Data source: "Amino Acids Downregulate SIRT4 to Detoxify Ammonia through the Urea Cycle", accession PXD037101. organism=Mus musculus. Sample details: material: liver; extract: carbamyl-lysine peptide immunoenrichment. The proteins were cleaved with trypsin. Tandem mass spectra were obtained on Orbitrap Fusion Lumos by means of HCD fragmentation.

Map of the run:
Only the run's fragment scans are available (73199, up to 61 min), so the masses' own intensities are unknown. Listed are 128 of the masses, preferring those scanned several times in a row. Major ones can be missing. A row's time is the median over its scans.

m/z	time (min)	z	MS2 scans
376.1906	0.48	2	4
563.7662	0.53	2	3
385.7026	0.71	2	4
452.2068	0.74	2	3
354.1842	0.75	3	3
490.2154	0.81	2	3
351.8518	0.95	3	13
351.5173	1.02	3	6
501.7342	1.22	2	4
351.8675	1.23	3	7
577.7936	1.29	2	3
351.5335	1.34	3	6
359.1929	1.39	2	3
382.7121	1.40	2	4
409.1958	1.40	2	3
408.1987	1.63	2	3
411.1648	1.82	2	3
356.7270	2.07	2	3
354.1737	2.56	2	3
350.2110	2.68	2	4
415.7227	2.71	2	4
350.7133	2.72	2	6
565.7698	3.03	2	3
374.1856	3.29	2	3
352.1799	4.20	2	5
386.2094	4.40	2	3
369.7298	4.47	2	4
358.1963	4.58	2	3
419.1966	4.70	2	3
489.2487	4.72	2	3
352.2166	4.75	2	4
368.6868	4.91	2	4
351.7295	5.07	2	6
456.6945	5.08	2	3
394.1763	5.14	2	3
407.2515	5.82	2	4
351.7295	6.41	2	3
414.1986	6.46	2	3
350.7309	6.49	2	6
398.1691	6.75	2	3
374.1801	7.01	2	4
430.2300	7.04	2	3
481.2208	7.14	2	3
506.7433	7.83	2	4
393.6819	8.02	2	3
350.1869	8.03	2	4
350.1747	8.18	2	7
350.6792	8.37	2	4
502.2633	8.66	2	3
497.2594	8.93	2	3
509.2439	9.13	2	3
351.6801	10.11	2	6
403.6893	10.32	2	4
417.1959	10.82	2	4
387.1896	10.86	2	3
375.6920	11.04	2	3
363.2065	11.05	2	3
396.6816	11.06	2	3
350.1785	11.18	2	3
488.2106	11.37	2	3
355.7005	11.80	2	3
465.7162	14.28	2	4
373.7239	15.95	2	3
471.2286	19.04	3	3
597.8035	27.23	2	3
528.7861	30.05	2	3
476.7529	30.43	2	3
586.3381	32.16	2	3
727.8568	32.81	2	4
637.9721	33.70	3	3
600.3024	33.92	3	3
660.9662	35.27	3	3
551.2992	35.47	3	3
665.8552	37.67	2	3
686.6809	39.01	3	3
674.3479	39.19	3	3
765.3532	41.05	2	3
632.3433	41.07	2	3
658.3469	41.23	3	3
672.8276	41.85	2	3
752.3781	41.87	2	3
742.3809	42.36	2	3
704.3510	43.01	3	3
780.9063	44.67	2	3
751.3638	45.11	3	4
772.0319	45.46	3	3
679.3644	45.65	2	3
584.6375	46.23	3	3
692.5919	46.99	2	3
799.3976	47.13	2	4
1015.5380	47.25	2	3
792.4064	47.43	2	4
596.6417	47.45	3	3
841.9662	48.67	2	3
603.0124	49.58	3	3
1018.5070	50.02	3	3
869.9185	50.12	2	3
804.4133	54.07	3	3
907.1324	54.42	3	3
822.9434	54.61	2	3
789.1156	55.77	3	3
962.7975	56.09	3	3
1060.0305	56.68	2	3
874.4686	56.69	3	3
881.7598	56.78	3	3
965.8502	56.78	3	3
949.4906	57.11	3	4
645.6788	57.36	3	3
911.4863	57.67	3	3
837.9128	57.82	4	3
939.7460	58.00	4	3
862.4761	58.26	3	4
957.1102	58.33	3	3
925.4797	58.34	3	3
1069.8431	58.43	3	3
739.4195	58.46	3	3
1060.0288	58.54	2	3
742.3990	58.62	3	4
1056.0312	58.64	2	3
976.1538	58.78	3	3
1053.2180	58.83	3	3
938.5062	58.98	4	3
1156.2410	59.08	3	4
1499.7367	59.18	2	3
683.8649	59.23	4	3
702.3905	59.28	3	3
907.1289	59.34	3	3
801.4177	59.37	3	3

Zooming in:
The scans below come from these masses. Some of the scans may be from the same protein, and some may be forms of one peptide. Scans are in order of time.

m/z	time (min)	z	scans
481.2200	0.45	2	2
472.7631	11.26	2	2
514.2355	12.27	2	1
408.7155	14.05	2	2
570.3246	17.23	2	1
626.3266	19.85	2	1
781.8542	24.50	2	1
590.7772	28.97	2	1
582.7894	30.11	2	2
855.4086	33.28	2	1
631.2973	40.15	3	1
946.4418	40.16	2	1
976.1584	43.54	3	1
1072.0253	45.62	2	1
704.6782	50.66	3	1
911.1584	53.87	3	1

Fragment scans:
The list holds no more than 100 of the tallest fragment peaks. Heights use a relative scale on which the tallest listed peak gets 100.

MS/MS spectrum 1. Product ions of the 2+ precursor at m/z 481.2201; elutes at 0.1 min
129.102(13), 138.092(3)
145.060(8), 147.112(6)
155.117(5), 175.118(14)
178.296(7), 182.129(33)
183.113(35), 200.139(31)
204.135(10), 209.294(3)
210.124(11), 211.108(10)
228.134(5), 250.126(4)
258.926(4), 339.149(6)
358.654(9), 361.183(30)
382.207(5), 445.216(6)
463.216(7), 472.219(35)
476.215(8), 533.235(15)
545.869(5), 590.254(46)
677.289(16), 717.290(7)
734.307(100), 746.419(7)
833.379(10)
Best candidate: QVGSGGDGER - 0.99
Protein: Acyl-CoA-binding domain-containing protein 5 (Acbd5, Q5XG73)
What each peak is:
- y8, 734.307
- y6, 590.254
- p-H2O 2+, 472.219
- a2, 200.139
- y3, 361.183
- y7, 677.289
- y5, 533.235
- y1, 175.118
- b2-H2O, 210.124
- b2-NH3, 211.108
- y9, 833.379
- y8-H2O 2+, 358.654
- GS internal, 145.060
- y4, 476.215
- y8-NH3, 717.290
- y7 2+, 339.149
- b2, 228.134

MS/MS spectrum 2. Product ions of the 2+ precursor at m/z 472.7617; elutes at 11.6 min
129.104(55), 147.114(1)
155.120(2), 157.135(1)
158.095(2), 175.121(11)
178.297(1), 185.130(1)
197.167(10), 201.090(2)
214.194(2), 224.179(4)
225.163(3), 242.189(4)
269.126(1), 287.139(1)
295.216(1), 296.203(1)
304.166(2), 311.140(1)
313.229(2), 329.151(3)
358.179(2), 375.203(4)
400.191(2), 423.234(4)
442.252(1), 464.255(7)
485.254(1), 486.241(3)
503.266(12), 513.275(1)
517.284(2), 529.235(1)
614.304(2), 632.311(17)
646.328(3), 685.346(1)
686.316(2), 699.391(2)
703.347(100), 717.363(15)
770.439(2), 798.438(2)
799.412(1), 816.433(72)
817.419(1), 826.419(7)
Best candidate: KLAEQAER - 0.99
Protein: 14-3-3 protein epsilon (Ywhae, P62259) (or a close relative)
What each peak is:
- y6, 703.347
- y7, 816.433
- y5, 632.311
- y4, 503.266
- y1, 175.121
- p-NH3 2+, 464.255
- b2-H2O, 224.179
- b2, 242.189
- y3, 375.203
- b2-NH3, 225.163
- AEQ internal, 329.151
- y4-NH3, 486.241
- AE internal, 201.090
- y5-H2O, 614.304
- y6-NH3, 686.316
- a2, 214.194
- y1-NH3, 158.095
- y2, 304.166
- y3-NH3, 358.179
- AEQA internal, 400.191
- b3, 313.229
- y4-H2O, 485.254
- b3-H2O, 295.216
- y2-NH3, 287.139
- b3-NH3, 296.203
- LA internal, 185.130
- y7-NH3, 799.412
- AEQ-H2O internal, 311.140
- LA-CO internal, 157.135

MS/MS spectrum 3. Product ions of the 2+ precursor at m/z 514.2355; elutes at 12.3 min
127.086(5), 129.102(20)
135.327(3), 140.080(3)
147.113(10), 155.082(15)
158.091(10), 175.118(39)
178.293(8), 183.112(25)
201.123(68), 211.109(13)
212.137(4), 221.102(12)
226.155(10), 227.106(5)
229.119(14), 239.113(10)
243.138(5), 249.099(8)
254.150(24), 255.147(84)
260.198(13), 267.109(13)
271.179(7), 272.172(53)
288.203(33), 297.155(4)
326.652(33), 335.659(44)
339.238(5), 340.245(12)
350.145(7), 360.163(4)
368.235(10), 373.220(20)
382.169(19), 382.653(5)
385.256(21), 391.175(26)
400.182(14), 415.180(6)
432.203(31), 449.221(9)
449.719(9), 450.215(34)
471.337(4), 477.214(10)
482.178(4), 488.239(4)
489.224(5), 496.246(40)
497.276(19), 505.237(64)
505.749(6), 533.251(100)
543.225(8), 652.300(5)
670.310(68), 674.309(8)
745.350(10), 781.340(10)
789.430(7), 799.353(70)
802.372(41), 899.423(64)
Best candidate: EVEHTC[Carbamidomethyl]PR - 0.99
Protein: 3'-5' exoribonuclease HELZ2 (Helz2, E9QAM5)
What each peak is:
- y4, 533.251
- y2-NH3, 255.147
- y6, 799.353
- y5, 670.310
- a2, 201.123
- y2, 272.172
- y5 2+, 335.659
- y1, 175.118
- y5-H2O 2+, 326.652
- y3, 432.203
- y6-H2O 2+, 391.175
- y6 2+, 400.182
- b2, 229.119
- b2-H2O, 211.109
- EH internal, 267.109
- HT-H2O internal, 221.102
- HT internal, 239.113
- b4-H2O, 477.214
- y6-H2O, 781.340
- y1-NH3, 158.091
- y7 2+, 449.719
- EH-H2O internal, 249.099
- y3-NH3, 415.180
- y5-H2O, 652.300
Likely interfering peptide: KPGAGEDTPR, 2+, precursor 514.26. Ions: b2 226.155, y3 373.220, y6 674.309, y7 745.350, y8 802.372, y9 899.423

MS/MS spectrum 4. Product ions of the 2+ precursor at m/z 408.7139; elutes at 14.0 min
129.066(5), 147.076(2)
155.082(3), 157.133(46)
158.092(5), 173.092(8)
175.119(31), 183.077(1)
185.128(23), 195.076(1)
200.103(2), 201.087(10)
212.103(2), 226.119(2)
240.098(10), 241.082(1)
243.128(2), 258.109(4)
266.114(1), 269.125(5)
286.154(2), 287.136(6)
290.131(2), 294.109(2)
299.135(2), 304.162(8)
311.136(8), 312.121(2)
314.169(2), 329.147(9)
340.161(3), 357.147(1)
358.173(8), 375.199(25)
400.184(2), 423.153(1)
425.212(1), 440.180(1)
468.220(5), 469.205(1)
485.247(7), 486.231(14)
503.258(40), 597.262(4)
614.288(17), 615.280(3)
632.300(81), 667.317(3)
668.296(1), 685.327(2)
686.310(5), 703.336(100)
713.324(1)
Relative to scan 2, the neutral mass is about 128.10 Da lighter. Recurring here: scan 2's y1, y2, y3, y4, y5 and y6. Moved by the same mass: scan 2's b3 to 185.128 (b2 here).
Best candidate: LAEQAER - 0.99
Protein: 14-3-3 protein epsilon (Ywhae, P62259) (or a close relative)
What each peak is:
- y6, 703.336
- y5, 632.300
- a2, 157.133
- y4, 503.258
- y1, 175.119
- y3, 375.199
- b2, 185.128
- y5-H2O, 614.288
- y4-NH3, 486.231
- AE internal, 201.087
- EQ-H2O internal, 240.098
- AEQ internal, 329.147
- y3-NH3, 358.173
- y2, 304.162
- AEQ-H2O internal, 311.136
- AE-CO internal, 173.092
- y4-H2O, 485.247
- y2-NH3, 287.136
- y6-NH3, 686.310
- y1-NH3, 158.092
- EQ internal, 258.109
- y5-NH3, 615.280
- y4-H2O 2+, 243.128
- AEQA internal, 400.184
- y6-H2O, 685.327
- QA internal, 200.103
- y2-H2O, 286.154
- b3, 314.169
- AE-H2O internal, 183.077

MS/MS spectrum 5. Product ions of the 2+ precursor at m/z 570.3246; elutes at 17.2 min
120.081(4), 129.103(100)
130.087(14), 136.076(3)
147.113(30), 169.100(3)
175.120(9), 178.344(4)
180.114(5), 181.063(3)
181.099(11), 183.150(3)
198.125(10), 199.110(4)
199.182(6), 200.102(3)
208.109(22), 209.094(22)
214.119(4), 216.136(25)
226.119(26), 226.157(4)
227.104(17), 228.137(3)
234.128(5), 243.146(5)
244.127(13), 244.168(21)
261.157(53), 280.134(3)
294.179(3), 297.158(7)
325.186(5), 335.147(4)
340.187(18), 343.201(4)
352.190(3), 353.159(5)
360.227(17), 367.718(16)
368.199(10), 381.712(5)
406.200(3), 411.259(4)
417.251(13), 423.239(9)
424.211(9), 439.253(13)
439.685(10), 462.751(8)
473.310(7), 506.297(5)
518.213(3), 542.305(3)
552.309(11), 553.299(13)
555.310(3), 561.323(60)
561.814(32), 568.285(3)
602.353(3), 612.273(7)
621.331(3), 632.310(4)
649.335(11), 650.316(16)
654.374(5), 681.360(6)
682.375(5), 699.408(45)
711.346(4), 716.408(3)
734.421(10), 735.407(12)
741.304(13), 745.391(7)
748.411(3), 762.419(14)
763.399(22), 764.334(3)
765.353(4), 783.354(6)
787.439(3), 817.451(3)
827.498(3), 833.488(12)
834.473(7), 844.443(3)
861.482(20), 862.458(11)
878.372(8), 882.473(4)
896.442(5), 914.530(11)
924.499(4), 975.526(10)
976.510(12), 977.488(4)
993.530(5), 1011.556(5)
Best candidate: QPSKPEIVNK - 0.99
Protein: CD166 antigen (Alcam, Q61490)
What each peak is:
- y1-H2O, 129.103
- p-H2O 2+, 561.323
- y2, 261.157
- y6, 699.408
- p-NH3 2+, 561.814
- y1, 147.113
- b2, 226.119
- SK internal, 216.136
- b7-NH3, 763.399
- b2-NH3, 209.094
- b2-H2O, 208.109
- b8-H2O, 861.482
- PEI internal, 340.187
- y3, 360.227
- PE internal, 227.104
- b6-NH3, 650.316
- y1-NH3, 130.087
- b7-H2O, 762.419
- PEIV internal, 439.253
- y2-NH3, 244.127
- PEIVN internal, 553.299
- b9-NH3, 976.510
- y8, 914.530
- b6-H2O, 649.335
- b9-H2O, 975.526
- a2, 198.125
- b4-H2O, 423.239
- y4, 473.310
- y2-H2O, 243.146
- b9, 993.530
- b7-H2O 2+, 381.712
- y6-NH3, 682.375
- y9 2+, 506.297
- PE-CO internal, 199.110
- VN internal, 214.119
- y3-NH3, 343.201
- KP internal, 226.157
- y5, 602.353
- y7, 827.498

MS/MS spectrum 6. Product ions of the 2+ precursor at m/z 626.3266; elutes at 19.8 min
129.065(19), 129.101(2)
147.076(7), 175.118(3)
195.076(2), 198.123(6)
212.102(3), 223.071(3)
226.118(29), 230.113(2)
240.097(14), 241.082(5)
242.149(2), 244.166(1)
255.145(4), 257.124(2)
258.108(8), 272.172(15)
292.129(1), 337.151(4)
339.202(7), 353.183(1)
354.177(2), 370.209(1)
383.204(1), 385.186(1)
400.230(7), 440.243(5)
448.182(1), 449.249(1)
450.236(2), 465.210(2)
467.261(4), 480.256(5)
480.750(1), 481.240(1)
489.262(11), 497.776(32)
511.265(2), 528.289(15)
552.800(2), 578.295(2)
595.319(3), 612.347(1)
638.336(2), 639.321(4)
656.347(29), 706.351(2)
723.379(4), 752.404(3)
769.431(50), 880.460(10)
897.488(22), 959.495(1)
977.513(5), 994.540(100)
Best candidate: EQPQLQQQPR - 0.99
Protein: Hydroxysteroid dehydrogenase-like protein 2 (Hsdl2, Q2TPA8)
What each peak is:
- y8, 994.540
- y6, 769.431
- y8 2+, 497.776
- y5, 656.347
- QP internal, 226.118
- y7, 897.488
- y4, 528.289
- y2, 272.172
- b2-H2O, 240.097
- y8-NH3 2+, 489.262
- y7-NH3, 880.460
- b2, 258.108
- PQL internal, 339.202
- y3, 400.230
- QP-CO internal, 198.123
- b2-NH3, 241.082
- y8-NH3, 977.513
- y5-NH3, 639.321
- b3-H2O, 337.151
- y2-NH3, 255.145
- QPQL internal, 467.261
- PQLQQQ internal, 723.379
- y6-NH3, 752.404
- y1, 175.118
- PQLQQ internal, 595.319
- y4-NH3, 511.265
- b5-H2O, 578.295
- QQ internal, 257.124
- b4-H2O, 465.210
- QPQ internal, 354.177
- b6-H2O, 706.351
- a2, 230.113
- QL internal, 242.149
- QLQ internal, 370.209
- y3-NH3, 383.204
- y7 2+, 449.249

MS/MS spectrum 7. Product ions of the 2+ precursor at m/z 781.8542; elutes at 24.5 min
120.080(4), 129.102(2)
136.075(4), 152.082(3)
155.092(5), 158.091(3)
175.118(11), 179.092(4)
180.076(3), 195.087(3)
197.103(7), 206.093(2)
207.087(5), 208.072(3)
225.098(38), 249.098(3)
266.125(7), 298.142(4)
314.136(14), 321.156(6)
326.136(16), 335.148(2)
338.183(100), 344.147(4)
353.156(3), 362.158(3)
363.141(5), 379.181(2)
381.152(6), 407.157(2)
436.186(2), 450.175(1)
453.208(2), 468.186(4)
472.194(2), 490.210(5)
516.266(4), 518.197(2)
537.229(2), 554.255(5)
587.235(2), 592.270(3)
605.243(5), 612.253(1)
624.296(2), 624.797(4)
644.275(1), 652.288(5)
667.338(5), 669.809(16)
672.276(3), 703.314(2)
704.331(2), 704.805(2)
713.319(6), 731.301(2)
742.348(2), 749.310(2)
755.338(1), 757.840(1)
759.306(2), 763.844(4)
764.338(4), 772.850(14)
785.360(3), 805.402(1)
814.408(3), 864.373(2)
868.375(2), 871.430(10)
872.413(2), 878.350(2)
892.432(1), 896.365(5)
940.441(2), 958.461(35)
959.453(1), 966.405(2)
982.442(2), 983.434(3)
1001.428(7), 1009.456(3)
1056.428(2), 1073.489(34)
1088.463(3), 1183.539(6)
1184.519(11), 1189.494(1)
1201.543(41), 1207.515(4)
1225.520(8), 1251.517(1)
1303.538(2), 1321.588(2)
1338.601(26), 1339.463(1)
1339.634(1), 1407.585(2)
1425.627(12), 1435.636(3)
Best candidate: HSHQDSGFITDYR - 0.99
Protein: Aromatic-L-amino-acid decarboxylase (Ddc, O88533)
What each peak is:
- y2, 338.183
- y10, 1201.543
- b2, 225.098
- y8, 958.461
- y9, 1073.489
- y11, 1338.601
- y11 2+, 669.809
- p-H2O 2+, 772.850
- y12, 1425.627
- y10-NH3, 1184.519
- y1, 175.118
- y7, 871.430
- b11, 1225.520
- a2, 197.103
- HQ internal, 266.125
- y2-NH3, 321.156
- y10-H2O, 1183.539
- y12 2+, 713.319
- HQD internal, 381.152
- b5, 605.243
- y4, 554.255
- b8, 896.365
- b2-H2O, 207.087
- y5, 667.338
- b4, 490.210
- SHQD internal, 468.186
- b11-H2O, 1207.515
- imm. Y, 136.075
- imm. F, 120.080
- b3-H2O, 344.147
- y1-NH3, 158.091
- b3, 362.158
- y6, 814.408
- SHQ internal, 353.156
- y10-H2O 2+, 592.270
- b9, 1009.456
- y4-NH3, 537.229
- b5-H2O, 587.235
- y8-H2O, 940.441
- y3, 453.208
- b8-H2O, 878.350
- y3-NH3, 436.186
- y11-NH3, 1321.588
- SHQ-H2O internal, 335.148
- DSGF internal, 407.157
- y12-NH3 2+, 704.805

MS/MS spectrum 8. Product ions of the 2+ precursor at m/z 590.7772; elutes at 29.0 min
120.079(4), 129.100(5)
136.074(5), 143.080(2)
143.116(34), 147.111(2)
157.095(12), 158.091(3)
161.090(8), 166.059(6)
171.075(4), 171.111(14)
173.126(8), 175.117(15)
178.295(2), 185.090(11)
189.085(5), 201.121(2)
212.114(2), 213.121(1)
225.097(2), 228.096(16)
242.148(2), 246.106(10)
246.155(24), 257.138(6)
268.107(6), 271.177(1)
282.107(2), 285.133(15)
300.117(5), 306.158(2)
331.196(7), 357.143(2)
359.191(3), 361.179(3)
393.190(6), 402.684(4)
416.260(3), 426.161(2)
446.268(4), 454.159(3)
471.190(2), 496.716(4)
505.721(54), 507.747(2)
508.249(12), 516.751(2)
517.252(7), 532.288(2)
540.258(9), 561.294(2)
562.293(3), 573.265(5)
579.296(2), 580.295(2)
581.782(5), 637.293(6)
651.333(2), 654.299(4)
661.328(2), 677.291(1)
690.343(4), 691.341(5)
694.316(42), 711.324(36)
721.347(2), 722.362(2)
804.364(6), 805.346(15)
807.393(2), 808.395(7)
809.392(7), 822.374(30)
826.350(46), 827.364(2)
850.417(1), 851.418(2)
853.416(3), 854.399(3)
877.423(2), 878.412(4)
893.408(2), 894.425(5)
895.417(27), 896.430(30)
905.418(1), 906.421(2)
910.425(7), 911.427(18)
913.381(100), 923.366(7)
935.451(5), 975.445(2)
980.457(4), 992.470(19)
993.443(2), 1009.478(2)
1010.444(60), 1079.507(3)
Best candidate: AVPSDGNFSMR - 0.99
Protein: Aromatic-L-amino-acid decarboxylase (Ddc, O88533)
What each peak is:
- y8, 913.381
- y9, 1010.444
- y9 2+, 505.721
- y7, 826.350
- y6, 711.324
- a2, 143.116
- y1, 175.117
- b2, 171.111
- PS-CO internal, 157.095
- PS internal, 185.090
- y4, 540.258
- y3, 393.190
- PSD internal, 300.117
- y5, 654.299
- imm. F, 120.079
- y9-H2O 2+, 496.716
- y1-NH3, 158.091
- PSD-H2O internal, 282.107
- y2, 306.158

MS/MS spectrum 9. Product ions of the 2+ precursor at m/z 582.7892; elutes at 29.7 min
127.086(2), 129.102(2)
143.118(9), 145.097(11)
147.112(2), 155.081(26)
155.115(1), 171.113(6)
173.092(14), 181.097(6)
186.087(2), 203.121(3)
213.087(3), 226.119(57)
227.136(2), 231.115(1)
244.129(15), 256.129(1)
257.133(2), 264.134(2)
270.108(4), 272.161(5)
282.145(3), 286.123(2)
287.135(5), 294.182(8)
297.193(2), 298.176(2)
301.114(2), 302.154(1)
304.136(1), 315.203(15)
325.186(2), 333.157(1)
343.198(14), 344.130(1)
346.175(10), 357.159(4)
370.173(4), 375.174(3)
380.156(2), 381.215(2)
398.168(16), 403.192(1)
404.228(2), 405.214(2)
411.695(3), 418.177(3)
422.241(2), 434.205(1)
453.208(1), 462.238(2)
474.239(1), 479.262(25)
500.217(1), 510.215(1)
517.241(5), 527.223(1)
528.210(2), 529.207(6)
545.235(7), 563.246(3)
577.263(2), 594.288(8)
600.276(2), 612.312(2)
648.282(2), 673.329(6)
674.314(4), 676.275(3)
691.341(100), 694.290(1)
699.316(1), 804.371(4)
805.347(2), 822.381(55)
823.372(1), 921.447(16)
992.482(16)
Best candidate: ATAVMPDGQFK - 0.99
Protein: Peroxiredoxin-1 (Prdx1, P35700)
What each peak is:
- y6, 691.341
- b3-H2O, 226.119
- y7, 822.381
- b2-H2O, 155.081
- y4, 479.262
- y8, 921.447
- PDGQ internal, 398.168
- y9, 992.482
- a4, 315.203
- b3, 244.129
- b4, 343.198
- b2, 173.092
- a2, 145.097
- y6 2+, 346.175
- AV-CO internal, 143.118
- y5, 594.288
- y2, 294.182
- PDGQF internal, 545.235
- AV internal, 171.113
- y6-H2O, 673.329
- TAV internal, 272.161
- y7-H2O, 804.371
- PDG internal, 270.108
- y6-NH3, 674.314
- VM-CO internal, 203.121
- PD internal, 213.087
- y7 2+, 411.695
- y1-H2O, 129.102
- b4-H2O, 325.186
- y3-NH3, 405.214
- DGQ internal, 301.114
- GQ internal, 186.087
- y4-NH3, 462.238
- y5-NH3, 577.263
- y1, 147.112
- y3-H2O, 404.228
- y3, 422.241
- AVM internal, 302.154
- GQF internal, 333.157
- VM internal, 231.115
- MPD internal, 344.130
- b5, 474.239

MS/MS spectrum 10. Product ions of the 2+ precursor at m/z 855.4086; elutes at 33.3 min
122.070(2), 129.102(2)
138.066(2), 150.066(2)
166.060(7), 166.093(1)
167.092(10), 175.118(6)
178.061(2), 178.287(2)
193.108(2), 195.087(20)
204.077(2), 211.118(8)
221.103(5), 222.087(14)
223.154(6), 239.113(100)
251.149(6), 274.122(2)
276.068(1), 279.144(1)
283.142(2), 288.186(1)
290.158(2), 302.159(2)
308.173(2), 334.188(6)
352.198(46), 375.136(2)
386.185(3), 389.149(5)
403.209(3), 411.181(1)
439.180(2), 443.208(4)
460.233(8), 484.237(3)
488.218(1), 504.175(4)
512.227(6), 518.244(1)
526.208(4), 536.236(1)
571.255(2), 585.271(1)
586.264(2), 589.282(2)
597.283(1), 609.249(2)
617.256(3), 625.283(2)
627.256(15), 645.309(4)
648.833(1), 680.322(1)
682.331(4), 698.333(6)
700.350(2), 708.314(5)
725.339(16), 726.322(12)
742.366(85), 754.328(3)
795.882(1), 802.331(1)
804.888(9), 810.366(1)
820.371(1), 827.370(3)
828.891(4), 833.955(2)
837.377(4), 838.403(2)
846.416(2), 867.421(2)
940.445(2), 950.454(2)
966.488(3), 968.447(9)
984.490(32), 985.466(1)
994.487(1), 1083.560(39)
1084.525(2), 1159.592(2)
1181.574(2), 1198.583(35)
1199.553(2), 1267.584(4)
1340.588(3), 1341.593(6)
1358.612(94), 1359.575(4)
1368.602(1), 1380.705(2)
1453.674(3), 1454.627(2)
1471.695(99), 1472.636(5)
Best candidate: THLC[Carbamidomethyl]DVEIPGQGPMR - 0.99
Protein: Deaminated glutathione amidase (Nit1, Q8VDK1)
What each peak is:
- b2, 239.113
- y13, 1471.695
- y12, 1358.612
- y7, 742.366
- b3, 352.198
- y10, 1083.560
- y11, 1198.583
- y9, 984.490
- y7-NH3, 725.339
- b5, 627.256
- b6, 726.322
- b8, 968.447
- y14 2+, 804.888
- y4, 460.233
- a2, 211.118
- b4, 512.227
- HL internal, 251.149
- y1, 175.118
- b3-H2O, 334.188
- HL-CO internal, 223.154
- y12-NH3, 1341.593
- b2-H2O, 221.103
- LC[Carbamidomethyl]D internal, 389.149
- b6-H2O, 708.314
- y6, 645.309
- y4-NH3, 443.208
- HLC[Carbamidomethyl]D internal, 526.208
- C[Carbamidomethyl]DVE internal, 504.175
- y12-H2O, 1340.588
- y3, 403.209
- y9-NH3 2+, 484.237
- y9-H2O, 966.488
- y3-NH3, 386.185
- y13-H2O, 1453.674
- b5-H2O, 609.249
- LC[Carbamidomethyl] internal, 274.122
- PGQ internal, 283.142
- LC[Carbamidomethyl]DV internal, 488.218
- HLC[Carbamidomethyl] internal, 411.181
- y14-H2O 2+, 795.882

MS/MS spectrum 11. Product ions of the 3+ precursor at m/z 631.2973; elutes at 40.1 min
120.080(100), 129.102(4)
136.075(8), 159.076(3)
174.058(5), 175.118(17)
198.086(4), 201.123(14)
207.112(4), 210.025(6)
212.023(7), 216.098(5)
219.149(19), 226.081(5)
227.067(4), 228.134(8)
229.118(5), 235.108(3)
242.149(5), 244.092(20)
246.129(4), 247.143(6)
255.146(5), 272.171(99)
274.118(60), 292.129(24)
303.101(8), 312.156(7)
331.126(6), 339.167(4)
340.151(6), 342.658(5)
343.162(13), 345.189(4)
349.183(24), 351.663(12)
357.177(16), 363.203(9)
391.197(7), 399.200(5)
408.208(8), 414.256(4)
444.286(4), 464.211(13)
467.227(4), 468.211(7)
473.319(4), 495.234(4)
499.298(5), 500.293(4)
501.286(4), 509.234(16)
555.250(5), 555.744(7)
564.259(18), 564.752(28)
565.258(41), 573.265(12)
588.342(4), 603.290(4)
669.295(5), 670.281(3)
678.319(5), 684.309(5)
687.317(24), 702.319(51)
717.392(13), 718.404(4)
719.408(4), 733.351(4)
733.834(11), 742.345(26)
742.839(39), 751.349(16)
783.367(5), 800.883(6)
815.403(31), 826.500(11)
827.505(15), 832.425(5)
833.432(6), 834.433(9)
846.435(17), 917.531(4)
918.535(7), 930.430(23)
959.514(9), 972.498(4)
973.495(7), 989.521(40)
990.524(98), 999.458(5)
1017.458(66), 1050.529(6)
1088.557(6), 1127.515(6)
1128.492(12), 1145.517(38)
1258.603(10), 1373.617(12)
Best candidate: GSFVQDIQSDIHTDSSR - 0.99
Protein: Acyl-CoA-binding domain-containing protein 5 (Acbd5, Q5XG73)
What each peak is:
- imm. F, 120.080
- y9, 1017.458
- b3-H2O, 274.118
- y6, 702.319
- y5, 565.258
- y13-NH3 2+, 742.839
- y10, 1145.517
- y7, 815.403
- y10-NH3 2+, 564.752
- y13-H2O 2+, 742.345
- y3, 349.183
- b3, 292.129
- y12 2+, 687.317
- y8, 930.430
- QD internal, 244.092
- FV-CO internal, 219.149
- y10-H2O 2+, 564.259
- y1, 175.118
- y9 2+, 509.234
- QDI internal, 357.177
- y13 2+, 751.349
- DI-CO internal, 201.123
- VQD internal, 343.162
- y4, 464.211
- y10-NH3, 1128.492
- y10 2+, 573.265
- y6 2+, 351.663
- y12, 1373.617
- y11, 1258.603
- a4, 363.203
- VQ internal, 228.134
- y7 2+, 408.208
- b4, 391.197
- y14 2+, 800.883
- y10-H2O, 1127.515
- FV internal, 247.143
- QSD internal, 331.126
- y6-H2O 2+, 342.658
- y9-H2O, 999.458
- y12-H2O 2+, 678.319
- QS internal, 216.098
- IQ internal, 242.149
- y6-H2O, 684.309
- DI internal, 229.118
- y7-H2O 2+, 399.200
- SF-CO internal, 207.112
- QS-H2O internal, 198.086
- DIHT internal, 467.227
- SF internal, 235.108

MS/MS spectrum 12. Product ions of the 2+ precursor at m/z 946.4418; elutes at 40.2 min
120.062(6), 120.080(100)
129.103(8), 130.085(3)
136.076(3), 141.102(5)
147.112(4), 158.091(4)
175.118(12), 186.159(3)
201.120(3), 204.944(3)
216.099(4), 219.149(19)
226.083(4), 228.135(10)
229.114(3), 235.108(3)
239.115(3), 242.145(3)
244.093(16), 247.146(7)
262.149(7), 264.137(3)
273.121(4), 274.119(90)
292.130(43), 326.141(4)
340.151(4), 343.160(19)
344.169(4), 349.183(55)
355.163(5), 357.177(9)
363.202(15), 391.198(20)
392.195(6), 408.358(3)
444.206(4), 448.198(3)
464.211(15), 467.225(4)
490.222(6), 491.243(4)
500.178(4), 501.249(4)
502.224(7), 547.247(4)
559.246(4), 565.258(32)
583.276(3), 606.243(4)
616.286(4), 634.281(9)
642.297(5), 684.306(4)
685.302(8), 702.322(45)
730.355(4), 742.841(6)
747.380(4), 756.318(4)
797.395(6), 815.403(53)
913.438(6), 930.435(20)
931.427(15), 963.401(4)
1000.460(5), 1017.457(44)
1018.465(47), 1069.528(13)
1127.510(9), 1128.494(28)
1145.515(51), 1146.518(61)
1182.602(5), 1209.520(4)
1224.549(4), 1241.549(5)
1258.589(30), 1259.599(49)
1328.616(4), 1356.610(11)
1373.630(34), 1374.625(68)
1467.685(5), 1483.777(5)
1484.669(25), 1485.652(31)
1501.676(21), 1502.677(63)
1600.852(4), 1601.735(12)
Same neutral mass as scan 11, at another charge and at about the same time. Shared peaks include scan 11's y5, y6, y7, y8, y9, y10, y11 and y12.
Best candidate: GSFVQDIQSDIHTDSSR - 0.99
Protein: Acyl-CoA-binding domain-containing protein 5 (Acbd5, Q5XG73)
What each peak is:
- imm. F, 120.080
- b3-H2O, 274.119
- y10 13C, 1146.518
- y3, 349.183
- y7, 815.403
- y10, 1145.515
- y9 13C, 1018.465
- y6, 702.322
- y9, 1017.457
- b3, 292.130
- y12, 1373.630
- y5, 565.258
- y11, 1258.589
- y10-NH3, 1128.494
- y13-NH3, 1484.669
- y13, 1501.676
- y8, 930.435
- b4, 391.198
- FV-CO internal, 219.149
- VQD internal, 343.160
- QD internal, 244.093
- a4, 363.202
- y4, 464.211
- y1, 175.118
- y12-NH3, 1356.610
- VQ internal, 228.135
- QDI internal, 357.177
- b6, 634.281
- y10-H2O, 1127.510
- y6-NH3, 685.302
- b5-NH3, 502.224
- y2, 262.149
- FV internal, 247.146
- y13-NH3 2+, 742.841
- y7-H2O, 797.395
- b7-NH3, 730.355
- y1-NH3, 158.091
- DIHT internal, 467.225
- y5-H2O, 547.247
- DIQS internal, 444.206
- y6-H2O, 684.306
- b7, 747.380
- b5-H2O, 501.249
- QS internal, 216.099
- a3, 264.137
- SF internal, 235.108
- HT internal, 239.115

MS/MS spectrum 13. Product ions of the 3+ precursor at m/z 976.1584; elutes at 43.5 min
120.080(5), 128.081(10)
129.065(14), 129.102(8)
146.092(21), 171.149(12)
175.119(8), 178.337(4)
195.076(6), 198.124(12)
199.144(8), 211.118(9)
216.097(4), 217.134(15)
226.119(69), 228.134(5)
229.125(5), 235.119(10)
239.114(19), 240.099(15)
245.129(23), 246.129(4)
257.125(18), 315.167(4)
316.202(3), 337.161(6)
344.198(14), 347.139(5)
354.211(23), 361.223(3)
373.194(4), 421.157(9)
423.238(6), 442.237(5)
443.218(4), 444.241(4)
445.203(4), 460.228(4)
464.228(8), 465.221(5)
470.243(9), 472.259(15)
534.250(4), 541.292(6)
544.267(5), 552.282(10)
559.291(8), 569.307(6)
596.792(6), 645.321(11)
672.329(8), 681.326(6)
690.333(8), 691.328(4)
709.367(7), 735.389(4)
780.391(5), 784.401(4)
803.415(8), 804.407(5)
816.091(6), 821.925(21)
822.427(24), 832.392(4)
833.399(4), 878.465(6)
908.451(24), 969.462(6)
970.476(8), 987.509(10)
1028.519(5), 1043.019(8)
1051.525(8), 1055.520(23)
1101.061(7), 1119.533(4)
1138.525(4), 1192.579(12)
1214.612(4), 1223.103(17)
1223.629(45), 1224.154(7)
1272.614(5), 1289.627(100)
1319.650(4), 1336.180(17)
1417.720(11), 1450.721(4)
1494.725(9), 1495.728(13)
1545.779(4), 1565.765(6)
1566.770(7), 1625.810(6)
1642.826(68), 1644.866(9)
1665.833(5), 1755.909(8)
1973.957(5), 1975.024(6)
Best candidate: QQPQPFVQSMLPQKPHFGAVEETFR - 0.99
Protein: Hydroxysteroid dehydrogenase-like protein 2 (Hsdl2, Q2TPA8)
What each peak is:
- y11, 1289.627
- QP internal, 226.119
- y14, 1642.826
- y8, 908.451
- y14 2+ 13C, 822.427
- y9, 1055.520
- PF internal, 245.129
- y14 2+, 821.925
- b2-H2O, 239.114
- b2, 257.125
- y21 2+, 1223.103
- PF-CO internal, 217.134
- QPFV internal, 472.259
- b2-NH3, 240.099
- PFV internal, 344.198
- GA internal, 129.065
- QP-CO internal, 198.124
- y10, 1192.579
- y12, 1417.720
- y11 2+, 645.321
- PH internal, 235.119
- y17 2+, 987.509
- y4, 552.282
- PQPF internal, 470.243
- PFVQS internal, 559.291
- y18-NH3 2+, 1043.019
- p-NH3 3+, 970.476
- y15, 1755.909
- PFVQSM internal, 690.333
- y1, 175.119
- b4-H2O, 464.228
- y18 2+, 1051.525
- y12 2+, 709.367
- y19 2+, 1101.061
- y10 2+, 596.792
- y14-NH3, 1625.810
- y5, 681.326
- y3, 423.238
- y15 2+, 878.465
- PQPFV internal, 569.307
- imm. F, 120.080
- QSM internal, 347.139
- y17, 1973.957
- a2, 229.125
- y6, 780.391
- y11-NH3, 1272.614
- VQ internal, 228.134
- y13, 1545.779
- y21-NH3 2+, 1214.612
- y7-H2O, 833.399
- QS internal, 216.097
- VQS internal, 315.167

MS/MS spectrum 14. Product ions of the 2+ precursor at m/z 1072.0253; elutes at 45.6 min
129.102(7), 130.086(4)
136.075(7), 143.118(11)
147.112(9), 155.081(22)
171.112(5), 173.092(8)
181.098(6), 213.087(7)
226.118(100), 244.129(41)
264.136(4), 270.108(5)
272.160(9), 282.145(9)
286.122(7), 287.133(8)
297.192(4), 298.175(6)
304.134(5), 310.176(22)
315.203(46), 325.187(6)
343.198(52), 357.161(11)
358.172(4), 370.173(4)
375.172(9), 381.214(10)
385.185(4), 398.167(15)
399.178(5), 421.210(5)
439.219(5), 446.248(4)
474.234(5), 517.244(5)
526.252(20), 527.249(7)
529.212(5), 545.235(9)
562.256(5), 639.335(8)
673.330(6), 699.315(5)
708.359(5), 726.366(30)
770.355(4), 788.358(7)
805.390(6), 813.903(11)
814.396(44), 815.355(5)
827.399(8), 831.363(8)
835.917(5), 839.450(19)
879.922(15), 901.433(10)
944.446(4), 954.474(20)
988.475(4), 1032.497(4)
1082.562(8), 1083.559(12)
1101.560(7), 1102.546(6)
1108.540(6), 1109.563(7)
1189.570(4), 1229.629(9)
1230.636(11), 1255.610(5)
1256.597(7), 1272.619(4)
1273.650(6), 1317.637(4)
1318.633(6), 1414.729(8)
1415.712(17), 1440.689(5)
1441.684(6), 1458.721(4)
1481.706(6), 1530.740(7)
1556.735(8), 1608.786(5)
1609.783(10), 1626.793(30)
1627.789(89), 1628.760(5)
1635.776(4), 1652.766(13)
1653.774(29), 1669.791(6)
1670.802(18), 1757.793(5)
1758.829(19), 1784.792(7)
Best candidate: unidentified

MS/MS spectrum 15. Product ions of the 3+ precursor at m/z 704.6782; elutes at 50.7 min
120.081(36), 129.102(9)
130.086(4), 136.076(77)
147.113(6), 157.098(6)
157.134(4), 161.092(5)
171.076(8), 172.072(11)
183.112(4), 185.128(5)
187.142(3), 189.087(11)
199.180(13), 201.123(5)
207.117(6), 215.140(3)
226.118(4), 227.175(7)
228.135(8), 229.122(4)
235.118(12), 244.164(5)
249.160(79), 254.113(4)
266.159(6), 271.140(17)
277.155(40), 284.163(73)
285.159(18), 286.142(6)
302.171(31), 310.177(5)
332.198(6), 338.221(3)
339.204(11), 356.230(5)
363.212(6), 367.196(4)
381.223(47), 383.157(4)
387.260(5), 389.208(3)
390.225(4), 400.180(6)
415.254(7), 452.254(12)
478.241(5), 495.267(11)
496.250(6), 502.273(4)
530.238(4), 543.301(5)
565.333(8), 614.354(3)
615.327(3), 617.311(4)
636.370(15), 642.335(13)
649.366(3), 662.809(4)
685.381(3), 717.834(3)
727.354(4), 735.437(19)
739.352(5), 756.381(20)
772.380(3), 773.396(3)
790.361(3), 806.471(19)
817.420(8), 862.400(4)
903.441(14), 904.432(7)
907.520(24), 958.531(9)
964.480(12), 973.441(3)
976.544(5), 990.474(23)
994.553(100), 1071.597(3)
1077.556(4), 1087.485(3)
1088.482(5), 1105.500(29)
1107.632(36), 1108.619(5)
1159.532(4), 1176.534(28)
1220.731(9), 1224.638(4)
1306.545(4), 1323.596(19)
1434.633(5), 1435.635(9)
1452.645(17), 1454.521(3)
Best candidate: YLLNGVEFADSFNFNPHK - 0.99
Protein: Aromatic-L-amino-acid decarboxylase (Ddc, O88533)
What each peak is:
- a2, 249.160
- imm. Y, 136.076
- y3, 381.223
- b2, 277.155
- imm. F, 120.081
- y9, 1105.500
- y10, 1176.534
- y8, 990.474
- y6, 756.381
- y11, 1323.596
- y12, 1452.645
- NGV internal, 271.140
- y7, 903.441
- LL-CO internal, 199.180
- y5, 642.335
- PH internal, 235.118
- y4, 495.267
- NG internal, 172.072
- y1-H2O, 129.102
- y12-NH3, 1435.635
- LN internal, 228.135
- LL internal, 227.175
- y1, 147.113
- NGVE internal, 400.180
- y3-H2O, 363.212
- GV internal, 157.098
- y2-H2O, 266.159
- y4-NH3, 478.241
- y6-NH3, 739.352
- y12-H2O, 1434.633
- b5-H2O, 543.301
- y9-NH3, 1088.482
- y10-NH3, 1159.532
- y1-NH3, 130.086
- y9-H2O, 1087.485
- y12-H2O 2+, 717.834
- y8-NH3, 973.441
- b7-NH3, 772.380
Likely interfering peptide: STLISTAVALAAYK, 2+, precursor 704.91. Ions: b2 189.087, b3 302.171, y2 310.177, b4 415.254, y5 565.333, y6 636.370, y7 735.437, y8 806.471, y9 907.520, y10 994.553, y11 1107.632

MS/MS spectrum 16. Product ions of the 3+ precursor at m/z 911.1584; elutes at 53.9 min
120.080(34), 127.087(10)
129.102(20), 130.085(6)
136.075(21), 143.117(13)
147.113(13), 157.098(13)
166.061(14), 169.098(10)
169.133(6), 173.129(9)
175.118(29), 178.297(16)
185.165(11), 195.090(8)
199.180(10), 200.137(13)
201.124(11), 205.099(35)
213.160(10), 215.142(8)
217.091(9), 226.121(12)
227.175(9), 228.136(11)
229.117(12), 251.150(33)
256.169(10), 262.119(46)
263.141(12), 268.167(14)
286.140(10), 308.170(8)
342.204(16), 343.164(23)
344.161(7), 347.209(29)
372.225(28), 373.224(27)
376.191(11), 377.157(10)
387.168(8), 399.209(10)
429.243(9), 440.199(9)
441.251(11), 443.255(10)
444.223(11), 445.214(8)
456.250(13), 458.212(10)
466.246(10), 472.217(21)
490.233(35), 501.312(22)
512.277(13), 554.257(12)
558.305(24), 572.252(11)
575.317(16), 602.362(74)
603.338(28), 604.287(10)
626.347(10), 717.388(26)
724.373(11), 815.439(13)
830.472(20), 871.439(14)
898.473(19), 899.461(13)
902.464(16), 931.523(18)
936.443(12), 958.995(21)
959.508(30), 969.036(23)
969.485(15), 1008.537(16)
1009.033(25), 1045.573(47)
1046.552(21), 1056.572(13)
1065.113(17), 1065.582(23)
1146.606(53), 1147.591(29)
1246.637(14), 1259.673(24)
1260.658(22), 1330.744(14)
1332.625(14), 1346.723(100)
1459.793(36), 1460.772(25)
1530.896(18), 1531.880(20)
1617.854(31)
Best candidate: FGGIDILVNNASAISLTNTLDTPTKR - 0.99
Protein: Hydroxysteroid dehydrogenase-like protein 2 (Hsdl2, Q2TPA8)
What each peak is:
- y12, 1346.723
- y5, 602.362
- y10, 1146.606
- y9, 1045.573
- b3, 262.119
- y13, 1459.793
- b2, 205.099
- b5, 490.233
- imm. F, 120.080
- y15, 1617.854
- y1, 175.118
- y6, 717.388
- y19 2+ 13C, 1009.033
- y11, 1259.673
- y4, 501.312
- y18 2+, 958.995
- b5-H2O, 472.217
- y7, 830.472
- y8, 931.523
- y19 2+, 1008.537
- IDI internal, 342.204
- y20-NH3 2+, 1056.572
- GID internal, 286.140

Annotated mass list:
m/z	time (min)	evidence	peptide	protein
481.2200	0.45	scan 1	QVGSGGDGER	Acbd5
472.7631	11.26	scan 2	KLAEQAER	Ywhae (or a close relative)
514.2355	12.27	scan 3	EVEHTC[Carbamidomethyl]PR	Helz2
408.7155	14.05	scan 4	LAEQAER	Ywhae (or a close relative)
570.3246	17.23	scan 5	QPSKPEIVNK	Alcam
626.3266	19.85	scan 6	EQPQLQQQPR	Hsdl2
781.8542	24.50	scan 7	HSHQDSGFITDYR	Ddc
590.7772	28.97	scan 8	AVPSDGNFSMR	Ddc
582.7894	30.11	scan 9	ATAVMPDGQFK	Prdx1
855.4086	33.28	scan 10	THLC[Carbamidomethyl]DVEIPGQGPMR	Nit1
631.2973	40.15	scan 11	GSFVQDIQSDIHTDSSR	Acbd5
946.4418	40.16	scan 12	GSFVQDIQSDIHTDSSR	Acbd5
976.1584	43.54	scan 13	QQPQPFVQSMLPQKPHFGAVEETFR	Hsdl2
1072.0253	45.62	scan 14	unassigned	-
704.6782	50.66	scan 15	YLLNGVEFADSFNFNPHK	Ddc
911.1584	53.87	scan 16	FGGIDILVNNASAISLTNTLDTPTKR	Hsdl2

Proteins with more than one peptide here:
- Scans 1, 11 and 12: 2 peptides of Acyl-CoA-binding domain-containing protein 5 (Acbd5, Q5XG73). These scans cover residues 232-248 and 402-411 of its 508 residues.
- Scans 2 and 4: 2 peptides of 14-3-3 protein epsilon (Ywhae, P62259). These scans cover residues 12-19 of its 255 residues. Each could also come from a close relative.
- Scans 6, 13 and 16: 3 peptides of Hydroxysteroid dehydrogenase-like protein 2 (Hsdl2, Q2TPA8). These scans cover residues 92-117, 351-360 and 363-387 of its 490 residues.
- Scans 7, 8 and 15: 3 peptides of Aromatic-L-amino-acid decarboxylase (Ddc, O88533). These scans cover residues 208-218, 286-303 and 335-347 of its 480 residues.